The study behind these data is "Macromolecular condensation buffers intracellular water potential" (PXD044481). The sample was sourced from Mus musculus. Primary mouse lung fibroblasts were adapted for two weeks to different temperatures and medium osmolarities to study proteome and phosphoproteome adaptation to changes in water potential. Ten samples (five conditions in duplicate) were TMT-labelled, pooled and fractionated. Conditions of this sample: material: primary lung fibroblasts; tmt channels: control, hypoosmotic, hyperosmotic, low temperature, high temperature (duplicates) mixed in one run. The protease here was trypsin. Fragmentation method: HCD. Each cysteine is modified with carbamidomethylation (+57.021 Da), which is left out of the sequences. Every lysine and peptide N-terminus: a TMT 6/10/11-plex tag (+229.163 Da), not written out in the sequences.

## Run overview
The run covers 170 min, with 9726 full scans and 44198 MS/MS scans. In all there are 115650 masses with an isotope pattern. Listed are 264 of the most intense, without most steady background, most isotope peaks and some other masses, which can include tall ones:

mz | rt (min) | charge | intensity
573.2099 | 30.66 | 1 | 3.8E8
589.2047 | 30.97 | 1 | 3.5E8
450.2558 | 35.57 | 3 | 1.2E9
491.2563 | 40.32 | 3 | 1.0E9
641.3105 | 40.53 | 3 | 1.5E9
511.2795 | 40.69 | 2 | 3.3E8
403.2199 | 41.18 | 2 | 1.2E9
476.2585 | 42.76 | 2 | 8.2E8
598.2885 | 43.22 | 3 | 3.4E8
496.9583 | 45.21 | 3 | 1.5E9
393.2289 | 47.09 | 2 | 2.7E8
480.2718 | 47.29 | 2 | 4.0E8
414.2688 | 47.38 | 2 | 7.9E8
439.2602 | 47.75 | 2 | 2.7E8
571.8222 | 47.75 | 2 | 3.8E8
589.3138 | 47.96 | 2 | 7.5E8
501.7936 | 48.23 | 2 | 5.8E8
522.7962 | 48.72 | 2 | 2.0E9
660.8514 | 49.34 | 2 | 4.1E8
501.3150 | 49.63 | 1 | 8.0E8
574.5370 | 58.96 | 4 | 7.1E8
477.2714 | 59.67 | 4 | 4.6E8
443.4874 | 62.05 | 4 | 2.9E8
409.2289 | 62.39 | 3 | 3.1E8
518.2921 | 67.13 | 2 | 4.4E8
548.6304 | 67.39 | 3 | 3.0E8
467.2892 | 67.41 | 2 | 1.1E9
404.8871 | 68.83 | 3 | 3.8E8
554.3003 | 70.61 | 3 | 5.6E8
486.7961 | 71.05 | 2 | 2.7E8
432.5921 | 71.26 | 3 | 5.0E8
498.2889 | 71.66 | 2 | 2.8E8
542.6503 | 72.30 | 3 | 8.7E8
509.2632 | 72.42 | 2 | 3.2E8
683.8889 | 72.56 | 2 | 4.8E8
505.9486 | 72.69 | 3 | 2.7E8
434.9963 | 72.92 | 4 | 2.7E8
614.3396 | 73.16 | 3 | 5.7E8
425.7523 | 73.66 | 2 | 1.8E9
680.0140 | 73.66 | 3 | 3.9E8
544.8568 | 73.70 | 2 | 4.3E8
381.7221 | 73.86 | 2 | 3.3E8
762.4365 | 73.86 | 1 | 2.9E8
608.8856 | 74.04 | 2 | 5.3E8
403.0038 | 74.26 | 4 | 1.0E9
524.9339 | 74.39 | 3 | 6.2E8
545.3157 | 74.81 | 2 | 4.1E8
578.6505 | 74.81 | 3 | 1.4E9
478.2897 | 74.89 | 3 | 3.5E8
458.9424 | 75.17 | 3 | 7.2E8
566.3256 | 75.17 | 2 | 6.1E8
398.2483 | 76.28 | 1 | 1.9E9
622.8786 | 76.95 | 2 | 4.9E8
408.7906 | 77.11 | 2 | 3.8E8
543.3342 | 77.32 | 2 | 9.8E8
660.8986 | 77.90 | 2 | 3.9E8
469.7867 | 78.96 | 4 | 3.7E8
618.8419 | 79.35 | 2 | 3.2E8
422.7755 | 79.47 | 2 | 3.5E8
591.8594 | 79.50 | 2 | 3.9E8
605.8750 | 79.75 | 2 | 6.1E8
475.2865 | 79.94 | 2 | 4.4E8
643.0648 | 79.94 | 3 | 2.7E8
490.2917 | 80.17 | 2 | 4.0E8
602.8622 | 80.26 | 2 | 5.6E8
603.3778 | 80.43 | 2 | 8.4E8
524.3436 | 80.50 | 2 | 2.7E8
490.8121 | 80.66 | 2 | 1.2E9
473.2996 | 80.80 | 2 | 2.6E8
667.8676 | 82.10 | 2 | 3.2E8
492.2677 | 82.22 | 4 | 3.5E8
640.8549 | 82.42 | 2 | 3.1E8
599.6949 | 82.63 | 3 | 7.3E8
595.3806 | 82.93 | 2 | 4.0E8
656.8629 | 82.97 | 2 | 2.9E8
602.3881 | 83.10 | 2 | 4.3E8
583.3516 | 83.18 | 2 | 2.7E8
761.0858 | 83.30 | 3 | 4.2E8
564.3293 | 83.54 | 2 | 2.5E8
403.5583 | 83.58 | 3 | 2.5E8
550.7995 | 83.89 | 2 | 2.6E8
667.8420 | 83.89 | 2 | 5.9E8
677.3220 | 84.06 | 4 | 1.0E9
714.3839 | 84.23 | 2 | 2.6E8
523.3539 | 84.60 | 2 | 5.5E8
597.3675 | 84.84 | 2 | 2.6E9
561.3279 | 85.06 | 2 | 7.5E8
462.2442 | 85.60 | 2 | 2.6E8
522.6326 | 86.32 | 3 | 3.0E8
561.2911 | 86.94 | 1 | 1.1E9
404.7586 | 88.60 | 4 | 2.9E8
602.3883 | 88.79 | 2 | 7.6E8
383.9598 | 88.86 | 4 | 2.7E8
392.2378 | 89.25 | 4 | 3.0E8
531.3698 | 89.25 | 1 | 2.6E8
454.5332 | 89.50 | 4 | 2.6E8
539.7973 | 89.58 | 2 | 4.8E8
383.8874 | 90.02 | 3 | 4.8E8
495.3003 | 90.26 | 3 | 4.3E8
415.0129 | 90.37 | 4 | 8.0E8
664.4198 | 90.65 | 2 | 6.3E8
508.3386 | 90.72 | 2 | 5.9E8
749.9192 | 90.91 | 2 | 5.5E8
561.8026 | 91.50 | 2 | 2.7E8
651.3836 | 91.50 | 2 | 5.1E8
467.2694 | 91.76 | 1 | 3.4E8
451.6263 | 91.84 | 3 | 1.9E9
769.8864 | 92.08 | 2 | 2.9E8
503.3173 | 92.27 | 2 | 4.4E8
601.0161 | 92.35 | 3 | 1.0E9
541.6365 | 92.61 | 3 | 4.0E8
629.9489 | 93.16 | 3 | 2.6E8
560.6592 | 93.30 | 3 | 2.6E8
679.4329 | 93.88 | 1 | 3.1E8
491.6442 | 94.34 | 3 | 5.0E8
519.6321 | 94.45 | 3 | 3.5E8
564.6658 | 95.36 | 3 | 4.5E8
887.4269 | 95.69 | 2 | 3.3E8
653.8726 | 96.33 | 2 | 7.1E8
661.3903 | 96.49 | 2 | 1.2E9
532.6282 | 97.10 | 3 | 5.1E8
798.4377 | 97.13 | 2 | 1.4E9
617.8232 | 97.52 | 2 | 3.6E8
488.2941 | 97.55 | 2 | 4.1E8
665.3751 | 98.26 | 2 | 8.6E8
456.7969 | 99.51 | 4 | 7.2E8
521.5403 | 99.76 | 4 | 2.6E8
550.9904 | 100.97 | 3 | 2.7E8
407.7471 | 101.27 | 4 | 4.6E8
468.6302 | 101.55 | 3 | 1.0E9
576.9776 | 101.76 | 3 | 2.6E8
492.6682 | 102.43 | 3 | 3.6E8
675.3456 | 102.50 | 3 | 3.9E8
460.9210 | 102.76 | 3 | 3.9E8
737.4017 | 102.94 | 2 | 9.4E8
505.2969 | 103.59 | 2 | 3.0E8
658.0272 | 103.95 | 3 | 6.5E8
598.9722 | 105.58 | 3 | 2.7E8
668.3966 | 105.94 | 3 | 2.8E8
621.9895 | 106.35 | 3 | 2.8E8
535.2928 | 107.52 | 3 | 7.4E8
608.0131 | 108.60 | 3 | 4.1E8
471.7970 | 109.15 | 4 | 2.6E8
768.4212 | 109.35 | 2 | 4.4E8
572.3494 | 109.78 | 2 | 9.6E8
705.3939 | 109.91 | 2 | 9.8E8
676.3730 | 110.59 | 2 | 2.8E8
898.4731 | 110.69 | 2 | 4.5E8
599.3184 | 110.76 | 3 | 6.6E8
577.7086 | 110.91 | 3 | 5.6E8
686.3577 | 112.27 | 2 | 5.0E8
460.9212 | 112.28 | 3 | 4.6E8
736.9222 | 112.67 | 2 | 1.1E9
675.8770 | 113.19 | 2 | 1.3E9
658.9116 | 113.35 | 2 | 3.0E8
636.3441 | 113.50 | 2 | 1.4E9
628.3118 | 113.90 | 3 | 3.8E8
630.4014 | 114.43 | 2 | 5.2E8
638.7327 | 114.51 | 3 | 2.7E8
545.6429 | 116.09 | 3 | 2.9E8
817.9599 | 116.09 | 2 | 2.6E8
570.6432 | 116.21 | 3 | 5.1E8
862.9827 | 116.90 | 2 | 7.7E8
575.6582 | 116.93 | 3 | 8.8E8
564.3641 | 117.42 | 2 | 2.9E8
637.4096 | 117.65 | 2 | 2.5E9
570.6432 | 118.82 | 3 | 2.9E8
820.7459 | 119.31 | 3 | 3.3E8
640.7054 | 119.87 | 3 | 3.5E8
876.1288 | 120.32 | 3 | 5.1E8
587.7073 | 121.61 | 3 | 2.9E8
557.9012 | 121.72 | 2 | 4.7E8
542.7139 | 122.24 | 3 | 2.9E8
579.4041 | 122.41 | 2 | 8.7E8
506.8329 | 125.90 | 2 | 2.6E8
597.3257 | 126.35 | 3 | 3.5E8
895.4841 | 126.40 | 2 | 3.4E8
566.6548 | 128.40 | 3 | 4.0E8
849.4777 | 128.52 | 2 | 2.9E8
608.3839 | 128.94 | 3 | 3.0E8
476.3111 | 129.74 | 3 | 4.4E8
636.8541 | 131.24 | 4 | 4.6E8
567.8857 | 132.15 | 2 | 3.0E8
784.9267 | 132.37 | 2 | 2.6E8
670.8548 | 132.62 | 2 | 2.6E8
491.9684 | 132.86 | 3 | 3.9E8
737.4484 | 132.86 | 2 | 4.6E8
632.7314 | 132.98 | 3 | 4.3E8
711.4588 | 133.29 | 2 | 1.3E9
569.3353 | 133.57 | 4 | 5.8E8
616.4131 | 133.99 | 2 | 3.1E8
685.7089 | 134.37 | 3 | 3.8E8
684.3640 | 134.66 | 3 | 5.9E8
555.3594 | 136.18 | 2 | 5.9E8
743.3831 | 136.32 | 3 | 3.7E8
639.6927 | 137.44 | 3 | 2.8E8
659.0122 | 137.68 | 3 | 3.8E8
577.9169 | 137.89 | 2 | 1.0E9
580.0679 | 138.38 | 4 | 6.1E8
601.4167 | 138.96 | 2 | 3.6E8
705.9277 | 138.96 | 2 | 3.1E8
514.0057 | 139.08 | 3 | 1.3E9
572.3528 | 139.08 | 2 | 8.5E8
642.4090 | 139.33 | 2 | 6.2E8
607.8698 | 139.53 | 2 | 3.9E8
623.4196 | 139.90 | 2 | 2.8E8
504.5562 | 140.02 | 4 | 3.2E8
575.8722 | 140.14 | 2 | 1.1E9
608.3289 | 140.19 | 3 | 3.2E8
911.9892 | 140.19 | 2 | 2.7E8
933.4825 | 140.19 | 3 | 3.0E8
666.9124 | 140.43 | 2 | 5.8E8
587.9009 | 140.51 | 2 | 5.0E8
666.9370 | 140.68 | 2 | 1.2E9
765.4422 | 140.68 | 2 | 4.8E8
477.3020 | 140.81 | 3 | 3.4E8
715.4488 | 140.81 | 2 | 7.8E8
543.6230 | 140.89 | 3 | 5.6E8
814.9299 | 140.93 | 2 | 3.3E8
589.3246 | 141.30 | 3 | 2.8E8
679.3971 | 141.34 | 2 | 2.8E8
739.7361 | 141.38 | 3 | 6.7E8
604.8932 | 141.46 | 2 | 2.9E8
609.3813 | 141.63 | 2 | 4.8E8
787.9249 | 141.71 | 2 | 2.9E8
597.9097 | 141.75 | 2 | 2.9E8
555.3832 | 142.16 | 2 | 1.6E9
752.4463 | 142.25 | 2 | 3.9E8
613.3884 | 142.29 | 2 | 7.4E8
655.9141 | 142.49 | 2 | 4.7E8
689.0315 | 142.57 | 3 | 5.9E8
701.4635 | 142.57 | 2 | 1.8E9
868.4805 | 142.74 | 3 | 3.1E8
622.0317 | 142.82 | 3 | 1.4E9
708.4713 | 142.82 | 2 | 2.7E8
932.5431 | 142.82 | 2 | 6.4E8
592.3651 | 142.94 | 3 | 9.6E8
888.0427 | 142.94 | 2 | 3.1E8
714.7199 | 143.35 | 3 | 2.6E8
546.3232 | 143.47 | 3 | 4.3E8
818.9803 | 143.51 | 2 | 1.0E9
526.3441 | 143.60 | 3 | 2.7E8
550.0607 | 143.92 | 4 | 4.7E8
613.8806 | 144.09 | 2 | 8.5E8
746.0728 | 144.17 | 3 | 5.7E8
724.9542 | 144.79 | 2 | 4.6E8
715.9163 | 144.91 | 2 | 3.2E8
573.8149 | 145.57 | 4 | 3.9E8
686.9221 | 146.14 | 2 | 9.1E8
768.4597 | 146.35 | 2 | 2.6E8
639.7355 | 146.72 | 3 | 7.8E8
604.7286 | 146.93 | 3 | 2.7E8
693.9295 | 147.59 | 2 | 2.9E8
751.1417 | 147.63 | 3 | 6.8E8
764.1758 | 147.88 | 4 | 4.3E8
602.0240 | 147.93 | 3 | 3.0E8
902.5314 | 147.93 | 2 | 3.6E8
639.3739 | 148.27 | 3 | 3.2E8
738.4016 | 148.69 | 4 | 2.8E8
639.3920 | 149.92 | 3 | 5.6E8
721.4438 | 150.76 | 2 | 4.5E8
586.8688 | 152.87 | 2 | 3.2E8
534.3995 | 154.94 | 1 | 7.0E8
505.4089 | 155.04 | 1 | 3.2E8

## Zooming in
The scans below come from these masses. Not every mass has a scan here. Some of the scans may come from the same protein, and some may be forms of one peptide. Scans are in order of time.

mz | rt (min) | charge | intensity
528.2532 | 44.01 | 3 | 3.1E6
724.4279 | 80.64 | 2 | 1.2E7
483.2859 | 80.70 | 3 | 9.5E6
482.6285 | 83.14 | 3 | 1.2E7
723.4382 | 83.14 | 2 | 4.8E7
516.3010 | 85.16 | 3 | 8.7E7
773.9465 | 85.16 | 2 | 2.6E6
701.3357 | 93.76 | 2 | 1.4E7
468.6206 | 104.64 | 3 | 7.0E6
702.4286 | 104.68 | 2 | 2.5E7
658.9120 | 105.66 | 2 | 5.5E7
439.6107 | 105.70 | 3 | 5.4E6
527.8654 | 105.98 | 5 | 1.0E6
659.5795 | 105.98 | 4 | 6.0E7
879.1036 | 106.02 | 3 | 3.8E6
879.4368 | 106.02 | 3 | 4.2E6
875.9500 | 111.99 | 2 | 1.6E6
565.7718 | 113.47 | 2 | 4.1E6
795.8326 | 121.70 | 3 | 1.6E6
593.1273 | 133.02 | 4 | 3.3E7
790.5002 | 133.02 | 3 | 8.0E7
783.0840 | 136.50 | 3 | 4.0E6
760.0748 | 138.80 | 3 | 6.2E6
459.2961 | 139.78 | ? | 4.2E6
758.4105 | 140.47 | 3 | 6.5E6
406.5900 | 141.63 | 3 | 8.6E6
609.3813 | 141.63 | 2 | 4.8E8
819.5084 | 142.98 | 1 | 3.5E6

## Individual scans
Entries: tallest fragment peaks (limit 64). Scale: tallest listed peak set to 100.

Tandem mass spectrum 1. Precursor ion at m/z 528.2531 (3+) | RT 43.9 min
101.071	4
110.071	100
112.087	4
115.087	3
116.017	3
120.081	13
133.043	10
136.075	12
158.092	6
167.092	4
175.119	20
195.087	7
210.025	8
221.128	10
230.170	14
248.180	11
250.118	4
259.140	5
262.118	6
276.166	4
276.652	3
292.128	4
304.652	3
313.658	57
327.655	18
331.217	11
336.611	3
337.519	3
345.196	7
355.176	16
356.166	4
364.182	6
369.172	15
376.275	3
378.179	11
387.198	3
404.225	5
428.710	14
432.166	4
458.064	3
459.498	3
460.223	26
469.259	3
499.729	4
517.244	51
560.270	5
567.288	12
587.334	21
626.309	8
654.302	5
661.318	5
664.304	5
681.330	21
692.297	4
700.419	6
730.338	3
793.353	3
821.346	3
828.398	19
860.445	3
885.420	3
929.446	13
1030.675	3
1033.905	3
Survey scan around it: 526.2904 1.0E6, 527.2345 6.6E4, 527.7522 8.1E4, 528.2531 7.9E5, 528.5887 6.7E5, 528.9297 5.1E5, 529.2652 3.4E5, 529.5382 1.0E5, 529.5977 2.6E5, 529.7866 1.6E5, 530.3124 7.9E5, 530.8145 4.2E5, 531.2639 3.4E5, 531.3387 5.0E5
Fragment matches:
175.12,y1 +R
276.17,y2 +T
404.23,y3 +Q
567.29,y4 +Y
681.33,y5 +N
828.40,y6 +F
929.45,y7 +T
345.20,b1 +D
460.22,b2 +D
517.24,b3 +G
654.30,b4 +H
327.66,b4(2+)
378.18,b5(2+) +T
158.09,y1-17
259.14,y2-17
387.20,y3-17
664.30,y5-17
369.17,b5-18(2+)
499.73,b7-18(2+)
626.31,a4
167.09,int. GH-28
195.09,int. GH
262.12,int. FN
292.13,int. YQ
101.07,imm. Q
110.07,imm. H
112.09,imm. R-17
120.08,imm. F
136.08,imm. Y
230.17,whole tag
Peptide call: DDGHTFNYQTR (0.99)
Source protein: Neutral alpha-glucosidase AB (Ganab, Q8BHN3)

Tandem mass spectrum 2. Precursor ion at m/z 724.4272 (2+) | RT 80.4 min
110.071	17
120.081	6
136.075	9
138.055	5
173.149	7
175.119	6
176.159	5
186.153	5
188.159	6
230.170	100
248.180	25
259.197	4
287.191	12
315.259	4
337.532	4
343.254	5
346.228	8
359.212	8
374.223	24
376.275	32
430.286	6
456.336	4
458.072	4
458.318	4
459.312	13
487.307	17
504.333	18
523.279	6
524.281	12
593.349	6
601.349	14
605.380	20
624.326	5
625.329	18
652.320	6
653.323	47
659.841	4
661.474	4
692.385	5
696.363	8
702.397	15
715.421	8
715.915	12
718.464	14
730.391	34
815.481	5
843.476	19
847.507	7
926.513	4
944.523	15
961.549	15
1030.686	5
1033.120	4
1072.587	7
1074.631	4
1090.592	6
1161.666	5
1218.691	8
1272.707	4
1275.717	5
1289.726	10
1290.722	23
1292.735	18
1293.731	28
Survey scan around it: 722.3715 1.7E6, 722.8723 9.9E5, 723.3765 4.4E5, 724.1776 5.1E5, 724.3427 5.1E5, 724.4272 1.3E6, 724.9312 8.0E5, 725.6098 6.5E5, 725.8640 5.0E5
Fragment matches:
376.28,y1 +K
504.33,y2 +Q
605.38,y3 +T
718.46,y4 +L
847.51,y5 +E
961.55,y6 +N
1074.63,y7 +I
1161.67,y8 +S
287.19,b1 +G
374.22,b2 +S
487.31,b3 +I
601.35,b4 +N
730.39,b5 +E
843.48,b6 +L
944.52,b7 +T
1072.59,b8 +Q
926.51,b7-18
259.20,a1
346.23,a2
459.31,a3
702.40,a5
815.48,a6
715.42,p-18(2+)
715.92,p-17(2+)
230.17,whole tag
Peptide call: GSINELTQK (0.99)
Source protein: Early endosome antigen 1 (Eea1, Q8BL66)

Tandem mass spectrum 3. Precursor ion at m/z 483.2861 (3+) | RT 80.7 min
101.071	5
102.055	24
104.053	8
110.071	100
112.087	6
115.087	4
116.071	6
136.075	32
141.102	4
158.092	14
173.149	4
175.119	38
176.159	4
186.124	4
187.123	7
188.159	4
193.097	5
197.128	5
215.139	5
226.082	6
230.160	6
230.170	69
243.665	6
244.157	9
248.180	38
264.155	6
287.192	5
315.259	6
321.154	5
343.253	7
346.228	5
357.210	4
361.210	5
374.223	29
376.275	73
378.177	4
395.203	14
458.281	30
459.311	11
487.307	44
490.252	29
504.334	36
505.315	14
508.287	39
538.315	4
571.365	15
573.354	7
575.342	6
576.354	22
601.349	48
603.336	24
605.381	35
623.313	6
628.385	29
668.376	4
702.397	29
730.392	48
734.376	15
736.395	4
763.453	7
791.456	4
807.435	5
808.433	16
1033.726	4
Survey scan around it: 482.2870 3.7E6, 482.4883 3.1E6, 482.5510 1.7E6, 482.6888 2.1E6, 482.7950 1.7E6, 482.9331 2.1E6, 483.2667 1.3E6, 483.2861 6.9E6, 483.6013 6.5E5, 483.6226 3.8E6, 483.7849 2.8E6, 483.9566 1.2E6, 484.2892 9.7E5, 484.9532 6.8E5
The same neutral mass as scan 2, at another charge and at about the same time. The peaks in common include that scan's b1, b2, b3, b4, b5, y1, y2 and y3.
Fragment matches:
376.28,y1 +K
504.33,y2 +Q
605.38,y3 +T
287.19,b1 +G
374.22,b2 +S
487.31,b3 +I
601.35,b4 +N
730.39,b5 +E
244.16,y2-17(2+)
346.23,a2
459.31,a3
573.35,a4
702.40,a5
101.07,imm. Q
102.06,imm. E
230.17,whole tag
Peptide call: GSINELTQK (0.99)
Source protein: Early endosome antigen 1 (Eea1, Q8BL66)

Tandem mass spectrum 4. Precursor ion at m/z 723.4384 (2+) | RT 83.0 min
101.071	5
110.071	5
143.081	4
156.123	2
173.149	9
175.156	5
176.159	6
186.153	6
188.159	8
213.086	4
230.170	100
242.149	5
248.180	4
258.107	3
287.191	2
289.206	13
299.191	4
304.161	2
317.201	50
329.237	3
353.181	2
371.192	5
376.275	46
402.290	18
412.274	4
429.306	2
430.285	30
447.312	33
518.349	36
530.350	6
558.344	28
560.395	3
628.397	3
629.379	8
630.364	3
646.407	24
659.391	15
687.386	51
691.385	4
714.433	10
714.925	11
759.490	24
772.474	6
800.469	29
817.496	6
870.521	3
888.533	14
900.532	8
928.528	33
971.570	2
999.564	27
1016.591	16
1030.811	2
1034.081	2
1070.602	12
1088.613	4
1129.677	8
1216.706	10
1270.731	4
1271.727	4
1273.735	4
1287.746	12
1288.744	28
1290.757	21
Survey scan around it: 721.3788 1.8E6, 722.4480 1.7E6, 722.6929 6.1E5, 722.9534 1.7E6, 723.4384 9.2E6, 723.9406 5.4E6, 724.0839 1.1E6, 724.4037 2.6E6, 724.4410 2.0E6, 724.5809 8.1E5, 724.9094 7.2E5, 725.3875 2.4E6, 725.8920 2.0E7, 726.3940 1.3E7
Fragment matches:
376.28,y1 +K
447.31,y2 +A
518.35,y3 +A
646.41,y4 +Q
759.49,y5 +L
888.53,y6 +E
1016.59,y7 +Q
1129.68,y8 +I
317.20,b1 +S
430.29,b2 +I
558.34,b3 +Q
687.39,b4 +E
800.47,b5 +L
928.53,b6 +Q
999.56,b7 +A
1070.60,b8 +A
628.40,y4-18
629.38,y4-17
870.52,y6-18
412.27,b2-18
289.21,a1
402.29,a2
530.35,a3
659.39,a4
772.47,a5
900.53,a6
971.57,a7
714.43,p-18(2+)
714.93,p-17(2+)
143.08,int. AA
242.15,int. IQ
258.11,int. QE
353.18,int. IQE-18
371.19,int. IQE
101.07,imm. Q
230.17,whole tag
Peptide call: SIQELQAAK (0.99)
Source protein: Early endosome antigen 1 (Eea1, Q8BL66)

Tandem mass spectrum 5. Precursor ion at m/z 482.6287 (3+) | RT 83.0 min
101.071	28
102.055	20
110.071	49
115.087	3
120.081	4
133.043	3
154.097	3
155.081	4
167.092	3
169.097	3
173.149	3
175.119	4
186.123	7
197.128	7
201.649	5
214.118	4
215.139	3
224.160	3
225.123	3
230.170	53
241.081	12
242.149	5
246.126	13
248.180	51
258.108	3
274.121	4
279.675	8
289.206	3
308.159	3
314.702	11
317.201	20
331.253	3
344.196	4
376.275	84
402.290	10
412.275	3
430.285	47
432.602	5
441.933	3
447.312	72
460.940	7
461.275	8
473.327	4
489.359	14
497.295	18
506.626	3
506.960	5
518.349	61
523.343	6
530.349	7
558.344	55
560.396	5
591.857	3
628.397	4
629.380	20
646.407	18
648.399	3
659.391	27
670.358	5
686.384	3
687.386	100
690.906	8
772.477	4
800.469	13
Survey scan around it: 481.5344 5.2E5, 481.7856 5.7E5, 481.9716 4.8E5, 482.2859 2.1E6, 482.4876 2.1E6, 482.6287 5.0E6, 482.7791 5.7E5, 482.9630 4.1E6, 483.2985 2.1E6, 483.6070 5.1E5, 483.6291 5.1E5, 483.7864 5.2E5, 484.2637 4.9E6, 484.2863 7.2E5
Same neutral mass as scan 4, at another charge and at about the same time. Shared peaks include scan 4's b2, b3, b4, b5, y1, y2, y3 and y4.
Fragment matches:
376.28,y1 +K
447.31,y2 +A
224.16,y2(2+)
518.35,y3 +A
646.41,y4 +Q
317.20,b1 +S
430.29,b2 +I
558.34,b3 +Q
687.39,b4 +E
800.47,b5 +L
628.40,y4-18
629.38,y4-17
412.28,b2-18
670.36,b4-17
289.21,a1
402.29,a2
530.35,a3
659.39,a4
772.48,a5
242.15,int. IQ
258.11,int. QE
101.07,imm. Q
102.06,imm. E
230.17,whole tag
Peptide call: SIQELQAAK (0.99)
Source protein: Early endosome antigen 1 (Eea1, Q8BL66)

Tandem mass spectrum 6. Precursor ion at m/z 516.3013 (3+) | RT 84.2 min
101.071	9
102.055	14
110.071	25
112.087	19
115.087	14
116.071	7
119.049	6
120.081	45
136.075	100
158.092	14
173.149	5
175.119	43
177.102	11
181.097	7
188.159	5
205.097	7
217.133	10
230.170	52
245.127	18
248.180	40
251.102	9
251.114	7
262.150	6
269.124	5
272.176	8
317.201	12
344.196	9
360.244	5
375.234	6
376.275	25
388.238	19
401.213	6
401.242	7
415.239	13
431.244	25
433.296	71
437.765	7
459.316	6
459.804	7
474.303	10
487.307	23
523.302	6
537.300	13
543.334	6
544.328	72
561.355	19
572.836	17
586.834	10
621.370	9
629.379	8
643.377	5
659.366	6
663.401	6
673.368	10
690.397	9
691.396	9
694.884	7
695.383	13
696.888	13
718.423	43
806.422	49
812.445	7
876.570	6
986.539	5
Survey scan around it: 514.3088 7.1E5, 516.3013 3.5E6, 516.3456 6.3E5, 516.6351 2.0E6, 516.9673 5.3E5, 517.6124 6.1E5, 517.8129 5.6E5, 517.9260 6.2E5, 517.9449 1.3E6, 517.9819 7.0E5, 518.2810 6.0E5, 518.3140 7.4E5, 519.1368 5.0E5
Fragment matches:
175.12,y1 +R
262.15,y2 +S
375.23,y3 +L
474.30,y4 +V
621.37,y5 +F
718.42,y6 +P
437.77,y7(2+) +R
317.20,b1 +S
431.24,b3 +GG
544.33,b4 +I
673.37,b5 +E
415.24,b6(2+) +R
537.30,b8(2+) +PF
586.83,b9(2+) +V
643.38,b10(2+) +L
158.09,y1-17
245.13,y2-17
986.54,y8-17
812.45,b6-17
344.20,int. PFV
102.06,imm. E
112.09,imm. R-17
120.08,imm. F
230.17,whole tag
Peptide call: SGGIERPFVLSR (0.99)
Source protein: Neutral alpha-glucosidase AB (Ganab, Q8BHN3)

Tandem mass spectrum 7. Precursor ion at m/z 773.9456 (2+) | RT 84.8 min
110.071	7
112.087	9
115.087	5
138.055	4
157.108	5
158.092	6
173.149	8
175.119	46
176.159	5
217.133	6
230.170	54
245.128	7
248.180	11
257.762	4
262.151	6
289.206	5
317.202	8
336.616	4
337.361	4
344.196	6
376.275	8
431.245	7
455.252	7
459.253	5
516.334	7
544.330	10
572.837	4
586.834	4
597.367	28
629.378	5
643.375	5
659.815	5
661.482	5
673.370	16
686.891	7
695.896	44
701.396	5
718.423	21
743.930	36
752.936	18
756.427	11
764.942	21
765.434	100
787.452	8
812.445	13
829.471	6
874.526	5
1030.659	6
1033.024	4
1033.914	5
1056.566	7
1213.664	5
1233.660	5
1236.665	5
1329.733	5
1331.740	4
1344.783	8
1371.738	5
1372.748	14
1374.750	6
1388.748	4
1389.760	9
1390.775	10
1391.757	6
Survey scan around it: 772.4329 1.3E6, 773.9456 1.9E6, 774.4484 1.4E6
The same neutral mass as scan 6, in a different charge state. Recurring here: that scan's b3, b4, b5, b9(2+), b10(2+), y1, y2 and y6.
Fragment matches:
175.12,y1 +R
262.15,y2 +S
718.42,y6
874.53,y7 +R
317.20,b1 +S
431.25,b3 +GG
544.33,b4 +I
673.37,b5 +E
829.47,b6 +R
586.83,b9(2+) +PFV
643.38,b10(2+) +L
686.89,b11(2+) +S
157.11,y1-18
158.09,y1-17
701.40,y6-17
1213.66,y11-17
812.45,b6-17
455.25,b7-17(2+)
1056.57,b8-17
289.21,a1
516.33,a4
764.94,p-18(2+)
765.43,p-17(2+)
217.13,int. PF-28
245.13,int. PF
344.20,int. PFV
112.09,imm. R-17
230.17,whole tag
Peptide call: SGGIERPFVLSR (0.99)
Source protein: Neutral alpha-glucosidase AB (Ganab, Q8BHN3)

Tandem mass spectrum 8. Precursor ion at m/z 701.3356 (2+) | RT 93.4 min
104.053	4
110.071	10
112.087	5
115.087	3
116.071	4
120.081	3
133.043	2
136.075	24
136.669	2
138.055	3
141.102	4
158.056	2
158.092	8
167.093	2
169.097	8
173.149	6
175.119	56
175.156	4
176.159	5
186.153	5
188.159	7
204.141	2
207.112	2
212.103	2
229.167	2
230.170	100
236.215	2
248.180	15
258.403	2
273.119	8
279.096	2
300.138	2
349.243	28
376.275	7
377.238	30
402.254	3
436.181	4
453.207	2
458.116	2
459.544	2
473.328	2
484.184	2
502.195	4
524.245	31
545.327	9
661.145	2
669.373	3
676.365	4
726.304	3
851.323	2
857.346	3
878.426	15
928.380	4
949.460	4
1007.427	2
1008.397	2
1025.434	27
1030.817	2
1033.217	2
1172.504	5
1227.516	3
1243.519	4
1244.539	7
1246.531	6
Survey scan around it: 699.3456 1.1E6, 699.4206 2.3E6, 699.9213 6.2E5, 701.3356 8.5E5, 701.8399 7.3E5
Fragment matches:
175.12,y1 +R
453.21,y3 +YD
524.25,y4 +A
726.30,y6 +SD
857.35,y7 +M
928.38,y8 +A
1025.43,y9 +P
377.24,b1 +F
545.33,b3 +PA
676.37,b4 +M
878.43,b6 +SD
949.46,b7 +A
158.09,y1-17
273.12,y2-17
436.18,y3-17
1007.43,y9-18
349.24,a1
141.10,int. PA-28
169.10,int. PA
279.10,int. YD
300.14,int. PAM
502.20,int. PAMSD
104.05,imm. M
112.09,imm. R-17
120.08,imm. F
136.08,imm. Y
230.17,whole tag
Peptide call: FPAMSDAYDR (0.99)
Source protein: Purine nucleoside phosphorylase (Pnp, P23492)

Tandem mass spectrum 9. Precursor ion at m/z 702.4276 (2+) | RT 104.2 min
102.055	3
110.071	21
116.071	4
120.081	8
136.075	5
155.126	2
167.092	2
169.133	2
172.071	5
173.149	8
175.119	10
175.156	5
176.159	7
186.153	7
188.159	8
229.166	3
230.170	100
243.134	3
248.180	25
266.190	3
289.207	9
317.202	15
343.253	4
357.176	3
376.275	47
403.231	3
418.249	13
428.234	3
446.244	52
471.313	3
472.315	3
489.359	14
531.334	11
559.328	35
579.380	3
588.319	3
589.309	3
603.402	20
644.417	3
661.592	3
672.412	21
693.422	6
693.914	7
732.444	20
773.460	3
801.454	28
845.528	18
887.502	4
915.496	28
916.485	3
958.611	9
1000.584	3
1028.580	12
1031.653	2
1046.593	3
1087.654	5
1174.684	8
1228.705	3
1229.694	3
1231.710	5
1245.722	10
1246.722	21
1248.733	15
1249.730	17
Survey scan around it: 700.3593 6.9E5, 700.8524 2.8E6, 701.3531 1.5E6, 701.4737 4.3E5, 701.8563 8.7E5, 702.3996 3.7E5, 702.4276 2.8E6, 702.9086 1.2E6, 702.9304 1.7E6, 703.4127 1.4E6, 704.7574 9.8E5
Fragment matches:
376.28,y1 +K
489.36,y2 +I
603.40,y3 +N
732.44,y4 +E
845.53,y5 +L
958.61,y6 +I
1087.65,y7 +E
317.20,b1 +S
446.24,b2 +E
559.33,b3 +I
672.41,b4 +L
801.45,b5 +E
915.50,b6 +N
1028.58,b7 +I
428.23,b2-18
289.21,a1
418.25,a2
531.33,a3
644.42,a4
773.46,a5
887.50,a6
1000.58,a7
693.42,p-18(2+)
693.91,p-17(2+)
243.13,int. EI
357.18,int. LEN
102.06,imm. E
230.17,whole tag
Peptide call: SEILENIK (0.99)
Source protein: Early endosome antigen 1 (Eea1, Q8BL66)

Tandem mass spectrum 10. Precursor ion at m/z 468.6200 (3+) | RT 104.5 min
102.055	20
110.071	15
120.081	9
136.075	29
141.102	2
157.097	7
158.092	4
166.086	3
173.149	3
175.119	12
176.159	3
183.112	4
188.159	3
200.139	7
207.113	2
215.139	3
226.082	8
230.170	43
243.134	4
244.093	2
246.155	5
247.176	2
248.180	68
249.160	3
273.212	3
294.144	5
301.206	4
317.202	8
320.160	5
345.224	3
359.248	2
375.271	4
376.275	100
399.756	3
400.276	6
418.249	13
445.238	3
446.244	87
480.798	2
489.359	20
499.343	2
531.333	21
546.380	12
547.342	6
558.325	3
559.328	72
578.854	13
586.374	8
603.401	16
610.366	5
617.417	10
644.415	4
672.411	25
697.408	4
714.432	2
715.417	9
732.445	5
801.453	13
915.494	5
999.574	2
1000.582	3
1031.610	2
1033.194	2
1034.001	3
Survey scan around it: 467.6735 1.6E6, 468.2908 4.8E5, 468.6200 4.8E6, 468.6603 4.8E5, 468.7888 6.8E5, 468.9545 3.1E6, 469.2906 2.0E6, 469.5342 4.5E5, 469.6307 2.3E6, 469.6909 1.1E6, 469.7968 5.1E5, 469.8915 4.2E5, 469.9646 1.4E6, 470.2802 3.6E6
The same neutral mass as scan 9, at another charge and at about the same time. Shared peaks include that scan's b3, b4, b5, b6, y1, y2, y3 and y4.
Fragment matches:
376.28,y1 +K
489.36,y2 +I
603.40,y3 +N
732.45,y4 +E
317.20,b1 +S
446.24,b2 +E
559.33,b3 +I
672.41,b4 +L
801.45,b5 +E
915.49,b6 +N
359.25,y1-17
586.37,y3-17
714.43,y4-18
715.42,y4-17
418.25,a2
531.33,a3
644.42,a4
215.14,int. EI-28
226.08,int. EN-18
243.13,int. EI
244.09,int. EN
102.06,imm. E
230.17,whole tag
Peptide call: SEILENIK (0.99)
Source protein: Early endosome antigen 1 (Eea1, Q8BL66)

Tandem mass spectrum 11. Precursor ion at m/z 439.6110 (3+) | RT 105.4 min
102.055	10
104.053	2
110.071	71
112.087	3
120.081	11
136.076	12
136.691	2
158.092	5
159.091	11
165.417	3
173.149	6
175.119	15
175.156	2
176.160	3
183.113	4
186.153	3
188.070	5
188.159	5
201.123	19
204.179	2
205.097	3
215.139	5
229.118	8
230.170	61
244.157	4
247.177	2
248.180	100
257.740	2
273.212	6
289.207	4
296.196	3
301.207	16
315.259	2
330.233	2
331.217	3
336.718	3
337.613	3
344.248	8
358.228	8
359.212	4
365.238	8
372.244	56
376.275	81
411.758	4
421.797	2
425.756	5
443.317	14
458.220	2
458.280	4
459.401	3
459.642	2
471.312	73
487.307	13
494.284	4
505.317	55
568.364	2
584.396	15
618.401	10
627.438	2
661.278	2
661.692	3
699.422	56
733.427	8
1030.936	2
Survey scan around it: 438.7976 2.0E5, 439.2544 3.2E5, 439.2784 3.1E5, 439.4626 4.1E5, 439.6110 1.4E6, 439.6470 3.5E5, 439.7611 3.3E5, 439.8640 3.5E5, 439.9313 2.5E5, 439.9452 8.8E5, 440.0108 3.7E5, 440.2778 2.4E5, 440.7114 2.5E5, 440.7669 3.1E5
Fragment matches:
376.28,y1 +K
505.32,y2 +E
618.40,y3 +L
733.43,y4 +D
301.21,b1 +A
372.24,b2 +A
471.31,b3 +V
584.40,b4 +L
699.42,b5 +D
487.31,y2-18
244.16,y2-18(2+)
273.21,a1
344.25,a2
443.32,a3
201.12,int. LD-28
229.12,int. LD
102.06,imm. E
230.17,whole tag
Peptide call: AAVLDLEK (0.99)
Source protein: Early endosome antigen 1 (Eea1, Q8BL66)

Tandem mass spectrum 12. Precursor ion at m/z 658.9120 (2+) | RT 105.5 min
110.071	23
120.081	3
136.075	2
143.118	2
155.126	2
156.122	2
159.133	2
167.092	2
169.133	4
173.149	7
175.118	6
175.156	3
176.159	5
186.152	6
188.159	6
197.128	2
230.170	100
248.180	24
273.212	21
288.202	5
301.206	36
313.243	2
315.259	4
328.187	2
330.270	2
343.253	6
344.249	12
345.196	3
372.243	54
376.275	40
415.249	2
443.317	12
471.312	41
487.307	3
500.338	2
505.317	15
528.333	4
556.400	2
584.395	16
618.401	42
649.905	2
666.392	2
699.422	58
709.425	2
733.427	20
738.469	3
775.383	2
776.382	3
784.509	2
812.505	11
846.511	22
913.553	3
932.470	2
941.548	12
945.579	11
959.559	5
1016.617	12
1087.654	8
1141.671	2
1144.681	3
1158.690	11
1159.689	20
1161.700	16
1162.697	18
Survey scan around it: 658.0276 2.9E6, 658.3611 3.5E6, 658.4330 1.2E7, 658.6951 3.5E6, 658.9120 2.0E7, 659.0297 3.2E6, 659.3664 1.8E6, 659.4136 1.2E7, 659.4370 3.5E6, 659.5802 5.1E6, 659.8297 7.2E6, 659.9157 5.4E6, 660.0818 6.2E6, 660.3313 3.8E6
The same neutral mass as scan 11, at another charge and at about the same time. Recurring here: that scan's b2, b3, b4, b5, y1, y2, y3 and y4.
Fragment matches:
376.28,y1 +K
505.32,y2 +E
618.40,y3 +L
733.43,y4 +D
846.51,y5 +L
945.58,y6 +V
1016.62,y7 +A
301.21,b1 +A
372.24,b2 +A
471.31,b3 +V
584.40,b4 +L
699.42,b5 +D
812.51,b6 +L
941.55,b7 +E
487.31,y2-18
415.25,y5-17(2+)
273.21,a1
344.25,a2
443.32,a3
556.40,a4
784.51,a6
913.55,a7
649.91,p-18(2+)
328.19,int. VLD
230.17,whole tag
Peptide call: AAVLDLEK (0.99)
Source protein: Early endosome antigen 1 (Eea1, Q8BL66)

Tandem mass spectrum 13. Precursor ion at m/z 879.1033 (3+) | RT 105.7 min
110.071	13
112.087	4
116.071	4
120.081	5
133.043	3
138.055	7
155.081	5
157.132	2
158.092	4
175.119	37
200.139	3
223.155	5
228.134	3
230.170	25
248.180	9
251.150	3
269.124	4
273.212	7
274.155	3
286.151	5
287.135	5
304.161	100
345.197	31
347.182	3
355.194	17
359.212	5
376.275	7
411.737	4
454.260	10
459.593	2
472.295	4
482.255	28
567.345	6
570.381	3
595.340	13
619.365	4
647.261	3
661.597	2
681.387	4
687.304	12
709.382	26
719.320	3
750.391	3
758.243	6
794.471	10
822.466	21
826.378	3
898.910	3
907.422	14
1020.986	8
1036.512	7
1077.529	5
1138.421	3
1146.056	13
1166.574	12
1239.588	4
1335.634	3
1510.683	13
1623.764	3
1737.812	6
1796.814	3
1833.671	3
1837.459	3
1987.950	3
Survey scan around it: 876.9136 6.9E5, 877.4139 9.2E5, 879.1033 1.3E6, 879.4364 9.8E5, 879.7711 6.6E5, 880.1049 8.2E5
Fragment matches:
175.12,y1 +R
304.16,y2 +E
687.30,y6
907.42,y16(2+)
1020.99,y18(2+) +NL
1077.53,y19(2+) +I
1146.06,y20(2+) +H
345.20,b1 +D
482.26,b2 +H
595.34,b3 +I
709.38,b4 +N
355.19,b4(2+)
822.47,b5 +L
411.74,b5(2+)
1166.57,b19(2+)
158.09,y1-17
286.15,y2-18
287.14,y2-17
826.38,y7-17
1036.51,y9-17
1335.63,y12-17
1796.81,y16-17
898.91,y16-17(2+)
454.26,a2
567.35,a3
681.39,a4
794.47,a5
155.08,int. PG
200.14,int. IN-28
223.16,int. HI-28
228.13,int. IN
251.15,int. HI
269.12,int. GPN
647.26,int. PGFCGQ
110.07,imm. H
112.09,imm. R-17
120.08,imm. F
133.04,imm. C(cam)
230.17,whole tag
Peptide call: DHINLPGFCGQNPLRGPNDER (0.90)
Source protein: Purine nucleoside phosphorylase (Pnp, P23492)

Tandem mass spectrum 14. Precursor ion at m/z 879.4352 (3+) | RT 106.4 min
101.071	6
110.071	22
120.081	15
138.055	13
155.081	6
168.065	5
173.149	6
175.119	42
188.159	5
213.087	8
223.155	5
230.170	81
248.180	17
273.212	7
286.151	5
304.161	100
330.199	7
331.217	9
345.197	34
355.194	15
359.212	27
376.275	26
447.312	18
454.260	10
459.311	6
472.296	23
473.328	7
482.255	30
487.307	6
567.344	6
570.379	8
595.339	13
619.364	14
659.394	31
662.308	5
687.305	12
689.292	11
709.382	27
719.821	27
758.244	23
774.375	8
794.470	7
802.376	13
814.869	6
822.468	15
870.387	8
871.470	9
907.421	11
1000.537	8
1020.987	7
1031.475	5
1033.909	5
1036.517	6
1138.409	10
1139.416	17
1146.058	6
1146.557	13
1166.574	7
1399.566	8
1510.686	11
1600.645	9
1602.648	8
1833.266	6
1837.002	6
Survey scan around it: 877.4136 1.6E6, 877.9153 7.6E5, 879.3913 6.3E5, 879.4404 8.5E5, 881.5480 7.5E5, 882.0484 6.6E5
Fragment matches:
175.12,y1 +R
304.16,y2 +E
687.31,y6
907.42,y16(2+)
1020.99,y18(2+) +NL
1146.06,y20(2+) +HI
345.20,b1 +D
482.26,b2 +H
595.34,b3 +I
709.38,b4 +N
355.19,b4(2+)
822.47,b5 +L
1166.57,b19(2+)
286.15,y2-18
1036.52,y9-17
454.26,a2
567.34,a3
794.47,a5
155.08,int. PG
101.07,imm. Q
110.07,imm. H
120.08,imm. F
230.17,whole tag
1146.56,y20(2+) isotope
Peptide call: DHINLPGFCGQNPLRGPNDER at M+1 (0.90)
Source protein: Purine nucleoside phosphorylase (Pnp, P23492)

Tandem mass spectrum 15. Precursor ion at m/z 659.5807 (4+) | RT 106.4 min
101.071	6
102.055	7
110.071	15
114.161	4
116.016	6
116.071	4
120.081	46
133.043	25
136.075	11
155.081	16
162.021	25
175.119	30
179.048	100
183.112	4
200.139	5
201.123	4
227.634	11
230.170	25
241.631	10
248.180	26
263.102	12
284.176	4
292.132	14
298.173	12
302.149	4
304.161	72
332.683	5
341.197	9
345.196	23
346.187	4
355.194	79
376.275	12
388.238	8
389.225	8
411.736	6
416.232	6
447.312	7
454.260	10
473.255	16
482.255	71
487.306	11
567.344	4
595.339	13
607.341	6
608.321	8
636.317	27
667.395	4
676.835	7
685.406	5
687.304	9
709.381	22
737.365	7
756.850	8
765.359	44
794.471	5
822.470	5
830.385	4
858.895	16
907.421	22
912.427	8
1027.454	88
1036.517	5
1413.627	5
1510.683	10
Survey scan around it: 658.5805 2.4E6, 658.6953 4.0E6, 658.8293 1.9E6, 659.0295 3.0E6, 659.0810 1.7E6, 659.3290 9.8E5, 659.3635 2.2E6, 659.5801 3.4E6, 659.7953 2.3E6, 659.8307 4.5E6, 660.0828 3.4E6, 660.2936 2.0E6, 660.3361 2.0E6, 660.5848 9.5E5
The same neutral mass as scan 13, at another charge. Shared peaks include that scan's b4, b4(2+), b5, b5(2+), y1, y2, y6 and y16(2+).
Fragment matches:
175.12,y1 +R
304.16,y2 +E
687.30,y6
676.84,y12(2+)
756.85,y13(2+) +C
830.39,y14(2+) +F
858.90,y15(2+) +G
907.42,y16(2+) +P
345.20,b1 +D
482.26,b2 +H
241.63,b2(2+)
595.34,b3 +I
298.17,b3(2+)
709.38,b4 +N
355.19,b4(2+)
822.47,b5 +L
411.74,b5(2+)
1036.52,y9-17
346.19,b4-18(2+)
454.26,a2
567.34,a3
794.47,a5
155.08,int. PG
302.15,int. PGF
101.07,imm. Q
102.06,imm. E
110.07,imm. H
120.08,imm. F
133.04,imm. C(cam)
230.17,whole tag
Peptide call: DHINLPGFCGQNPLRGPNDER (0.99)
Source protein: Purine nucleoside phosphorylase (Pnp, P23492)

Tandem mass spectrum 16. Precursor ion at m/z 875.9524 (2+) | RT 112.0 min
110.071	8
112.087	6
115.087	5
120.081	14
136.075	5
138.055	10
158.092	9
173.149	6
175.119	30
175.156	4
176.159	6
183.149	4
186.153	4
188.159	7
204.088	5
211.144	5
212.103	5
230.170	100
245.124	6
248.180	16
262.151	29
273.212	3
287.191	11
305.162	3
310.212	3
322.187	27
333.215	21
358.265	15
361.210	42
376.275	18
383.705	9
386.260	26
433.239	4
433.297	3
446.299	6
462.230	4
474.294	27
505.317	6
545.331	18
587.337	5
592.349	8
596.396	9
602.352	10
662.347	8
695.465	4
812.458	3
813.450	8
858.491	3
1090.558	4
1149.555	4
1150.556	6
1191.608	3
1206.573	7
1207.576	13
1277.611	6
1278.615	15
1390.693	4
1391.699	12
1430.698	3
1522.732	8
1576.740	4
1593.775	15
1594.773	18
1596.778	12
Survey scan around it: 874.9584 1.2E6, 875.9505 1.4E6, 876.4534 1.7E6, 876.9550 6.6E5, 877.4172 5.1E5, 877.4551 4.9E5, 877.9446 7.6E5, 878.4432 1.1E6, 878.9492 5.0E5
Fragment matches:
175.12,y1 +R
262.15,y2 +S
462.23,y4 +AE
662.35,y6 +TV
1149.56,y10
1206.57,y11 +G
1277.61,y12 +A
1390.69,y13 +L
361.21,b1 +M
474.29,b2 +L
545.33,b3 +A
602.35,b4 +G
813.45,b6 +PN
158.09,y1-17
245.12,y2-17
333.22,a1
446.30,a2
112.09,imm. R-17
120.08,imm. F
230.17,whole tag
Peptide call: MLAGPNFETVAESR (0.99)
Source protein: Purine nucleoside phosphorylase (Pnp, P23492)

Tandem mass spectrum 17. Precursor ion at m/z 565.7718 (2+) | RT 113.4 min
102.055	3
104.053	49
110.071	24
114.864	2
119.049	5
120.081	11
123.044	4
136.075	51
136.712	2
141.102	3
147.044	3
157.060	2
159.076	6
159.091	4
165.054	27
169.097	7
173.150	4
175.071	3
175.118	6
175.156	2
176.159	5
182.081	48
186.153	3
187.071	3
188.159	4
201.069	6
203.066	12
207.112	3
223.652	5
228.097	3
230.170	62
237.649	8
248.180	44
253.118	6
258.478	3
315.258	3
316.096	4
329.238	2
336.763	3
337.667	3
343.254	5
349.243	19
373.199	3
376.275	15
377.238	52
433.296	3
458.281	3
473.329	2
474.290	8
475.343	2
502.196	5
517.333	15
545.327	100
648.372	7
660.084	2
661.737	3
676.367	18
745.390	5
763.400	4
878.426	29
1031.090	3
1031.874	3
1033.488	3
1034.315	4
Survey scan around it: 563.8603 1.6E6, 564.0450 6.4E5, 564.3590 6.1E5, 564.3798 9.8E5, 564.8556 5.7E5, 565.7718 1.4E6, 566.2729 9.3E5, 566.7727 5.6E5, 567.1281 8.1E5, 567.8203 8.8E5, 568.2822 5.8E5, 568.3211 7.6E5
Against scan 8, the neutral mass is about 271.13 Da lighter. The peaks in common include scan 8's b1, b3, b4 and b6. Shifted by that mass: scan 8's y3 to 182.08 (y1 here), y4 to 253.12 (y2 here).
Fragment matches:
182.08,y1 +Y
253.12,y2 +A
377.24,b1 +F
474.29,b2 +P
545.33,b3 +A
676.37,b4 +M
763.40,b5 +S
878.43,b6 +D
745.39,b5-18
349.24,a1
517.33,a3
648.37,a4
141.10,int. PA-28
159.08,int. DA-28
169.10,int. PA
175.07,int. SD-28
187.07,int. DA
203.07,int. SD
502.20,int. PAMSD
104.05,imm. M
120.08,imm. F
136.08,imm. Y
230.17,whole tag
Peptide call: FPAMSDAY (0.99)
Source protein: Purine nucleoside phosphorylase (Pnp, P23492)

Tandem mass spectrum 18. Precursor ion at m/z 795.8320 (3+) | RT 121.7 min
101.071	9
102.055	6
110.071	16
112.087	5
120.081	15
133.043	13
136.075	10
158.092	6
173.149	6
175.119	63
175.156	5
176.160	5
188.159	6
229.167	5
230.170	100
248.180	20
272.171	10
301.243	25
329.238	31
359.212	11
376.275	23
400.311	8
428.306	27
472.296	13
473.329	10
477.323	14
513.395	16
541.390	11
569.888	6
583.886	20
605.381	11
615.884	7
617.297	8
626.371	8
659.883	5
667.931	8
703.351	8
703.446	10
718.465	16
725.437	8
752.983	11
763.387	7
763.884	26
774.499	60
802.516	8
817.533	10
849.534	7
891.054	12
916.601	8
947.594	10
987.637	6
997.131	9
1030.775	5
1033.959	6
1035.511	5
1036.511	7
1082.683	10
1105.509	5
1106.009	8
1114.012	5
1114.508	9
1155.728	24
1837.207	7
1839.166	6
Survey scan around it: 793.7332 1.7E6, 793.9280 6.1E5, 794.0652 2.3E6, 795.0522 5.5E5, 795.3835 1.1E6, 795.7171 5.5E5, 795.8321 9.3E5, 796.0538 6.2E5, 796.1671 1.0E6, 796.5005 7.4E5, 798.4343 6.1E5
Fragment matches:
376.28,y1 +K
477.32,y2 +T
605.38,y3 +Q
718.47,y4 +L
817.53,y5 +V
916.60,y6 +V
987.64,y7 +A
1155.73,y9 +PA
849.53,y13(2+)
329.24,b1 +V
428.31,b2 +V
541.39,b3 +I
615.88,b8(2+)
891.05,b14(2+)
301.24,a1
400.31,a2
513.40,a3
774.50,p-64(3+)
101.07,imm. Q
230.17,whole tag
Peptide call: VVIM(+15.99)GAGKPAAVVLQTK (0.99)
Source protein: Neutral alpha-glucosidase AB (Ganab, Q8BHN3)

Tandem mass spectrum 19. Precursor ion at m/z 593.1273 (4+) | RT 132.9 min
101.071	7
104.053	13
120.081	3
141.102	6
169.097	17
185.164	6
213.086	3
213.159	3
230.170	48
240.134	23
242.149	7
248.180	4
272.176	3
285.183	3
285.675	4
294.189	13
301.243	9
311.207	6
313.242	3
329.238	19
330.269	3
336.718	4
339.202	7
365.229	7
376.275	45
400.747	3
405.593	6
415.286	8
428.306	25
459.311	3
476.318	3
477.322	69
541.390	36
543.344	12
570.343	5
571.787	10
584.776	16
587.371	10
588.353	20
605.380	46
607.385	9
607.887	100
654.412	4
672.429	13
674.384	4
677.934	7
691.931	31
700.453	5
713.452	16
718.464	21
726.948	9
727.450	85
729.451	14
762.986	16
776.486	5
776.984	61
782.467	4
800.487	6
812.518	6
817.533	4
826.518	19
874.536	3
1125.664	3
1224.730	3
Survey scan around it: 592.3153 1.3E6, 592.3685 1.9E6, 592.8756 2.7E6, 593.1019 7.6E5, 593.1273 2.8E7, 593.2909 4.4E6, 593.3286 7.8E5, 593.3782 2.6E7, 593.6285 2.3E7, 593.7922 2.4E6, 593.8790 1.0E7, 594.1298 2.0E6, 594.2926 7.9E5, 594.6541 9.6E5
Relative to scan 18, the neutral mass is about 15.99 Da lighter. Recurring here: that scan's b1, b2, b3, y1, y2, y3, y4 and y5. Moved by the same mass, divided by the ion's charge: that scan's b8(2+) to 607.89.
Fragment matches:
376.28,y1 +K
477.32,y2 +T
605.38,y3 +Q
718.46,y4 +L
817.53,y5 +V
329.24,b1 +V
428.31,b2 +V
541.39,b3 +I
672.43,b4 +M
729.45,b5 +G
800.49,b6 +A
607.89,b8(2+) +GK
691.93,b10(2+) +PA
727.45,b11(2+) +A
776.98,b12(2+) +V
826.52,b13(2+) +V
459.31,y2-18
587.37,y3-18
588.35,y3-17
294.19,y3-18(2+)
700.45,y4-18
812.52,y12-17(2+)
301.24,a1
141.10,int. PA-28
169.10,int. PA
185.16,int. VI-28
213.16,int. VI
240.13,int. PAA
242.15,int. LQ
339.20,int. PAAV
415.29,int. GK
543.34,int. GAGK
101.07,imm. Q
104.05,imm. M
230.17,whole tag
Peptide call: VVIMGAGKPAAVVLQTK (0.99)
Source protein: Neutral alpha-glucosidase AB (Ganab, Q8BHN3)

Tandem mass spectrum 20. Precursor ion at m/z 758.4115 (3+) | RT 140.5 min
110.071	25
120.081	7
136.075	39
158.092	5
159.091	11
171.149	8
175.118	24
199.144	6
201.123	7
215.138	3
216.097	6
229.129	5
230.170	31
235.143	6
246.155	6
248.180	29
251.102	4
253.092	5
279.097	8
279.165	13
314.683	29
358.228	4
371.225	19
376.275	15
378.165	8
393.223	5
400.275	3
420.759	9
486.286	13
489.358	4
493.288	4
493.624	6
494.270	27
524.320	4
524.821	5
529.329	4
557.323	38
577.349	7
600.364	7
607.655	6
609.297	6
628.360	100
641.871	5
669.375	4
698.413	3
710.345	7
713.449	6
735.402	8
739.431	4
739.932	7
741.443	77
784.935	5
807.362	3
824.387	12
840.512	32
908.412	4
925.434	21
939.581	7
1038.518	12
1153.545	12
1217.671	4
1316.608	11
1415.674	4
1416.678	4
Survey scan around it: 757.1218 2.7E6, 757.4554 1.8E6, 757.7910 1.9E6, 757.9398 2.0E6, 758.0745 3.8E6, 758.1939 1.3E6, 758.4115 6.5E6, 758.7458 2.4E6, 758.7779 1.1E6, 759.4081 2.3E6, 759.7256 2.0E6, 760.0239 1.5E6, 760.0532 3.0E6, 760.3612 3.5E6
Fragment matches: no ion series assigned
Peptide call: unidentified

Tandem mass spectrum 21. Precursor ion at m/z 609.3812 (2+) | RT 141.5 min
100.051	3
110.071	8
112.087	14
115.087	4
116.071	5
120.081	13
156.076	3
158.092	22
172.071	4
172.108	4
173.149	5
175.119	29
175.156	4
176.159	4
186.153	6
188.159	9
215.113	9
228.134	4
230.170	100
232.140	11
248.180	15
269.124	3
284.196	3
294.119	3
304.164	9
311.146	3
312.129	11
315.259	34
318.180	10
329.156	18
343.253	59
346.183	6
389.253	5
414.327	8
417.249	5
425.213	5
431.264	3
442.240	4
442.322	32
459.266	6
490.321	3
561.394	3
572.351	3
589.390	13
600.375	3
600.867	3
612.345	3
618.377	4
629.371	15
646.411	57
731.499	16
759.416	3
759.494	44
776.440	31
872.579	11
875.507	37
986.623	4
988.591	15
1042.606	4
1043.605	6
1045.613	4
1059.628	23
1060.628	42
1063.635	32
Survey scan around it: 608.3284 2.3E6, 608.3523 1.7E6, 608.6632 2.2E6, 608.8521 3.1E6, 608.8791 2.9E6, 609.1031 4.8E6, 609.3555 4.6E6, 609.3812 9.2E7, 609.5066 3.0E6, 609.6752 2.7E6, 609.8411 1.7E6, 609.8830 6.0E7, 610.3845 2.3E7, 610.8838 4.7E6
Fragment matches:
175.12,y1 +R
232.14,y2 +G
346.18,y3 +N
459.27,y4 +L
572.35,y5 +L
629.37,y6 +G
776.44,y7 +F
875.51,y8 +V
343.25,b1 +L
442.32,b2 +V
589.39,b3 +F
646.41,b4 +G
759.49,b5 +L
872.58,b6 +L
986.62,b7 +N
158.09,y1-17
215.11,y2-17
329.16,y3-17
442.24,y4-17
612.35,y6-17
759.42,y7-17
315.26,a1
414.33,a2
561.39,a3
731.50,a5
600.38,p-18(2+)
600.87,p-17(2+)
172.07,int. NG
228.13,int. LN
284.20,int. GLL
304.16,int. VFG
318.18,int. FGL
417.25,int. VFGL
431.26,int. FGLL
112.09,imm. R-17
120.08,imm. F
230.17,whole tag
Peptide call: LVFGLLNGR (0.99)
Source protein: Purine nucleoside phosphorylase (Pnp, P23492)

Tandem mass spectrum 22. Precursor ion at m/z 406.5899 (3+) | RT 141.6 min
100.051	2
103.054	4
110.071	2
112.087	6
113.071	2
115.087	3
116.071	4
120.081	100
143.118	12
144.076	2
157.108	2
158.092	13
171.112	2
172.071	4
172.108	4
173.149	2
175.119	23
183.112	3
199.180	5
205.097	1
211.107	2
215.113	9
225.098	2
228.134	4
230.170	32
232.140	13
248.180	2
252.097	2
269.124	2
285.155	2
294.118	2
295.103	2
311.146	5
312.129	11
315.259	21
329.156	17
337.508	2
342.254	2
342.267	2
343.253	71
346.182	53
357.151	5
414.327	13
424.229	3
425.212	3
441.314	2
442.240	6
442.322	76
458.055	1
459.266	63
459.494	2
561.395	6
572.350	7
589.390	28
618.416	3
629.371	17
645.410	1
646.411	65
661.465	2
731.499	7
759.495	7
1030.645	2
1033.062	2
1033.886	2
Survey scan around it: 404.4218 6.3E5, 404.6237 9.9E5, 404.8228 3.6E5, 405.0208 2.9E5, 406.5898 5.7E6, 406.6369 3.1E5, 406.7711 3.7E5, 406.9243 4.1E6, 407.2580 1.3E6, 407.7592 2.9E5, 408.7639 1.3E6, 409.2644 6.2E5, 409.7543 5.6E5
The same neutral mass as scan 21, in a different charge state and at about the same time. The peaks in common include scan 21's b4, b5, y1, y2, y3, y4, y5 and y6.
Fragment matches:
175.12,y1 +R
232.14,y2 +G
346.18,y3 +N
459.27,y4 +L
572.35,y5 +L
629.37,y6 +G
343.25,b1 +L
442.32,b2 +V
589.39,b3 +F
646.41,b4 +G
759.50,b5 +L
157.11,y1-18
158.09,y1-17
215.11,y2-17
329.16,y3-17
442.24,y4-17
315.26,a1
414.33,a2
561.40,a3
618.42,a4
731.50,a5
143.12,int. GL-28
144.08,int. NG-28
171.11,int. GL
172.07,int. NG
205.10,int. FG
228.13,int. LN
285.16,int. LNG
112.09,imm. R-17
120.08,imm. F
230.17,whole tag
Peptide call: LVFGLLNGR (0.99)
Source protein: Purine nucleoside phosphorylase (Pnp, P23492)

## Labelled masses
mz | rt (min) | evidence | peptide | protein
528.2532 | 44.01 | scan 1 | DDGHTFNYQTR | Ganab
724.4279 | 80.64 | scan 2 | GSINELTQK | Eea1
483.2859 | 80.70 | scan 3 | GSINELTQK | Eea1
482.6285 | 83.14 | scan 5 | SIQELQAAK | Eea1
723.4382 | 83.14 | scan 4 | SIQELQAAK | Eea1
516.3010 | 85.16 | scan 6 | SGGIERPFVLSR | Ganab
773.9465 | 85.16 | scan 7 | SGGIERPFVLSR | Ganab
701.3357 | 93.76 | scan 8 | FPAMSDAYDR | Pnp
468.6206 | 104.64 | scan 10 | SEILENIK | Eea1
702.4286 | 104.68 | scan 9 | SEILENIK | Eea1
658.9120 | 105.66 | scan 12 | AAVLDLEK | Eea1
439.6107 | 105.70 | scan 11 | AAVLDLEK | Eea1
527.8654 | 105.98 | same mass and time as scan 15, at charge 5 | DHINLPGFCGQNPLRGPNDER | Pnp
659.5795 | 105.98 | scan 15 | DHINLPGFCGQNPLRGPNDER | Pnp
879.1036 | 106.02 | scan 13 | DHINLPGFCGQNPLRGPNDER | Pnp
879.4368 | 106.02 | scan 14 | DHINLPGFCGQNPLRGPNDER at M+1 | Pnp
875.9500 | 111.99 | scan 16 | MLAGPNFETVAESR | Pnp
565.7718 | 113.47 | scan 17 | FPAMSDAY | Pnp
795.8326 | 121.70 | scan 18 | VVIM(+15.99)GAGKPAAVVLQTK | Ganab
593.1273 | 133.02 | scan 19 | VVIMGAGKPAAVVLQTK | Ganab
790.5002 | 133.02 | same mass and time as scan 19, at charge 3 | VVIMGAGKPAAVVLQTK | Ganab
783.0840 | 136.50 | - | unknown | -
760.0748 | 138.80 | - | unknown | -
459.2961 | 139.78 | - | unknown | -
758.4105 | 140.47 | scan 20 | unknown | -
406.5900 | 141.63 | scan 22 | LVFGLLNGR | Pnp
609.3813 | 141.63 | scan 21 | LVFGLLNGR | Pnp
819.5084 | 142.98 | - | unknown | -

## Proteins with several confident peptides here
- Scans 1, 6, 7, 18 and 19: 3 peptides of Neutral alpha-glucosidase AB (Ganab, Q8BHN3). These scans cover residues 591-602, 847-857 and 892-908 of its 944 residues.
- Scans 2, 3, 4, 5, 9, 10, 11 and 12: 4 peptides of Early endosome antigen 1 (Eea1, Q8BL66). These scans cover residues 295-303, 792-799, 885-892 and 1076-1084 of its 1411 residues.
- Scans 8, 13, 14, 15, 16, 17, 21 and 22: 5 peptides of Purine nucleoside phosphorylase (Pnp, P23492). These scans cover residues 68-76, 134-154, 159-168 and 194-207 of its 289 residues.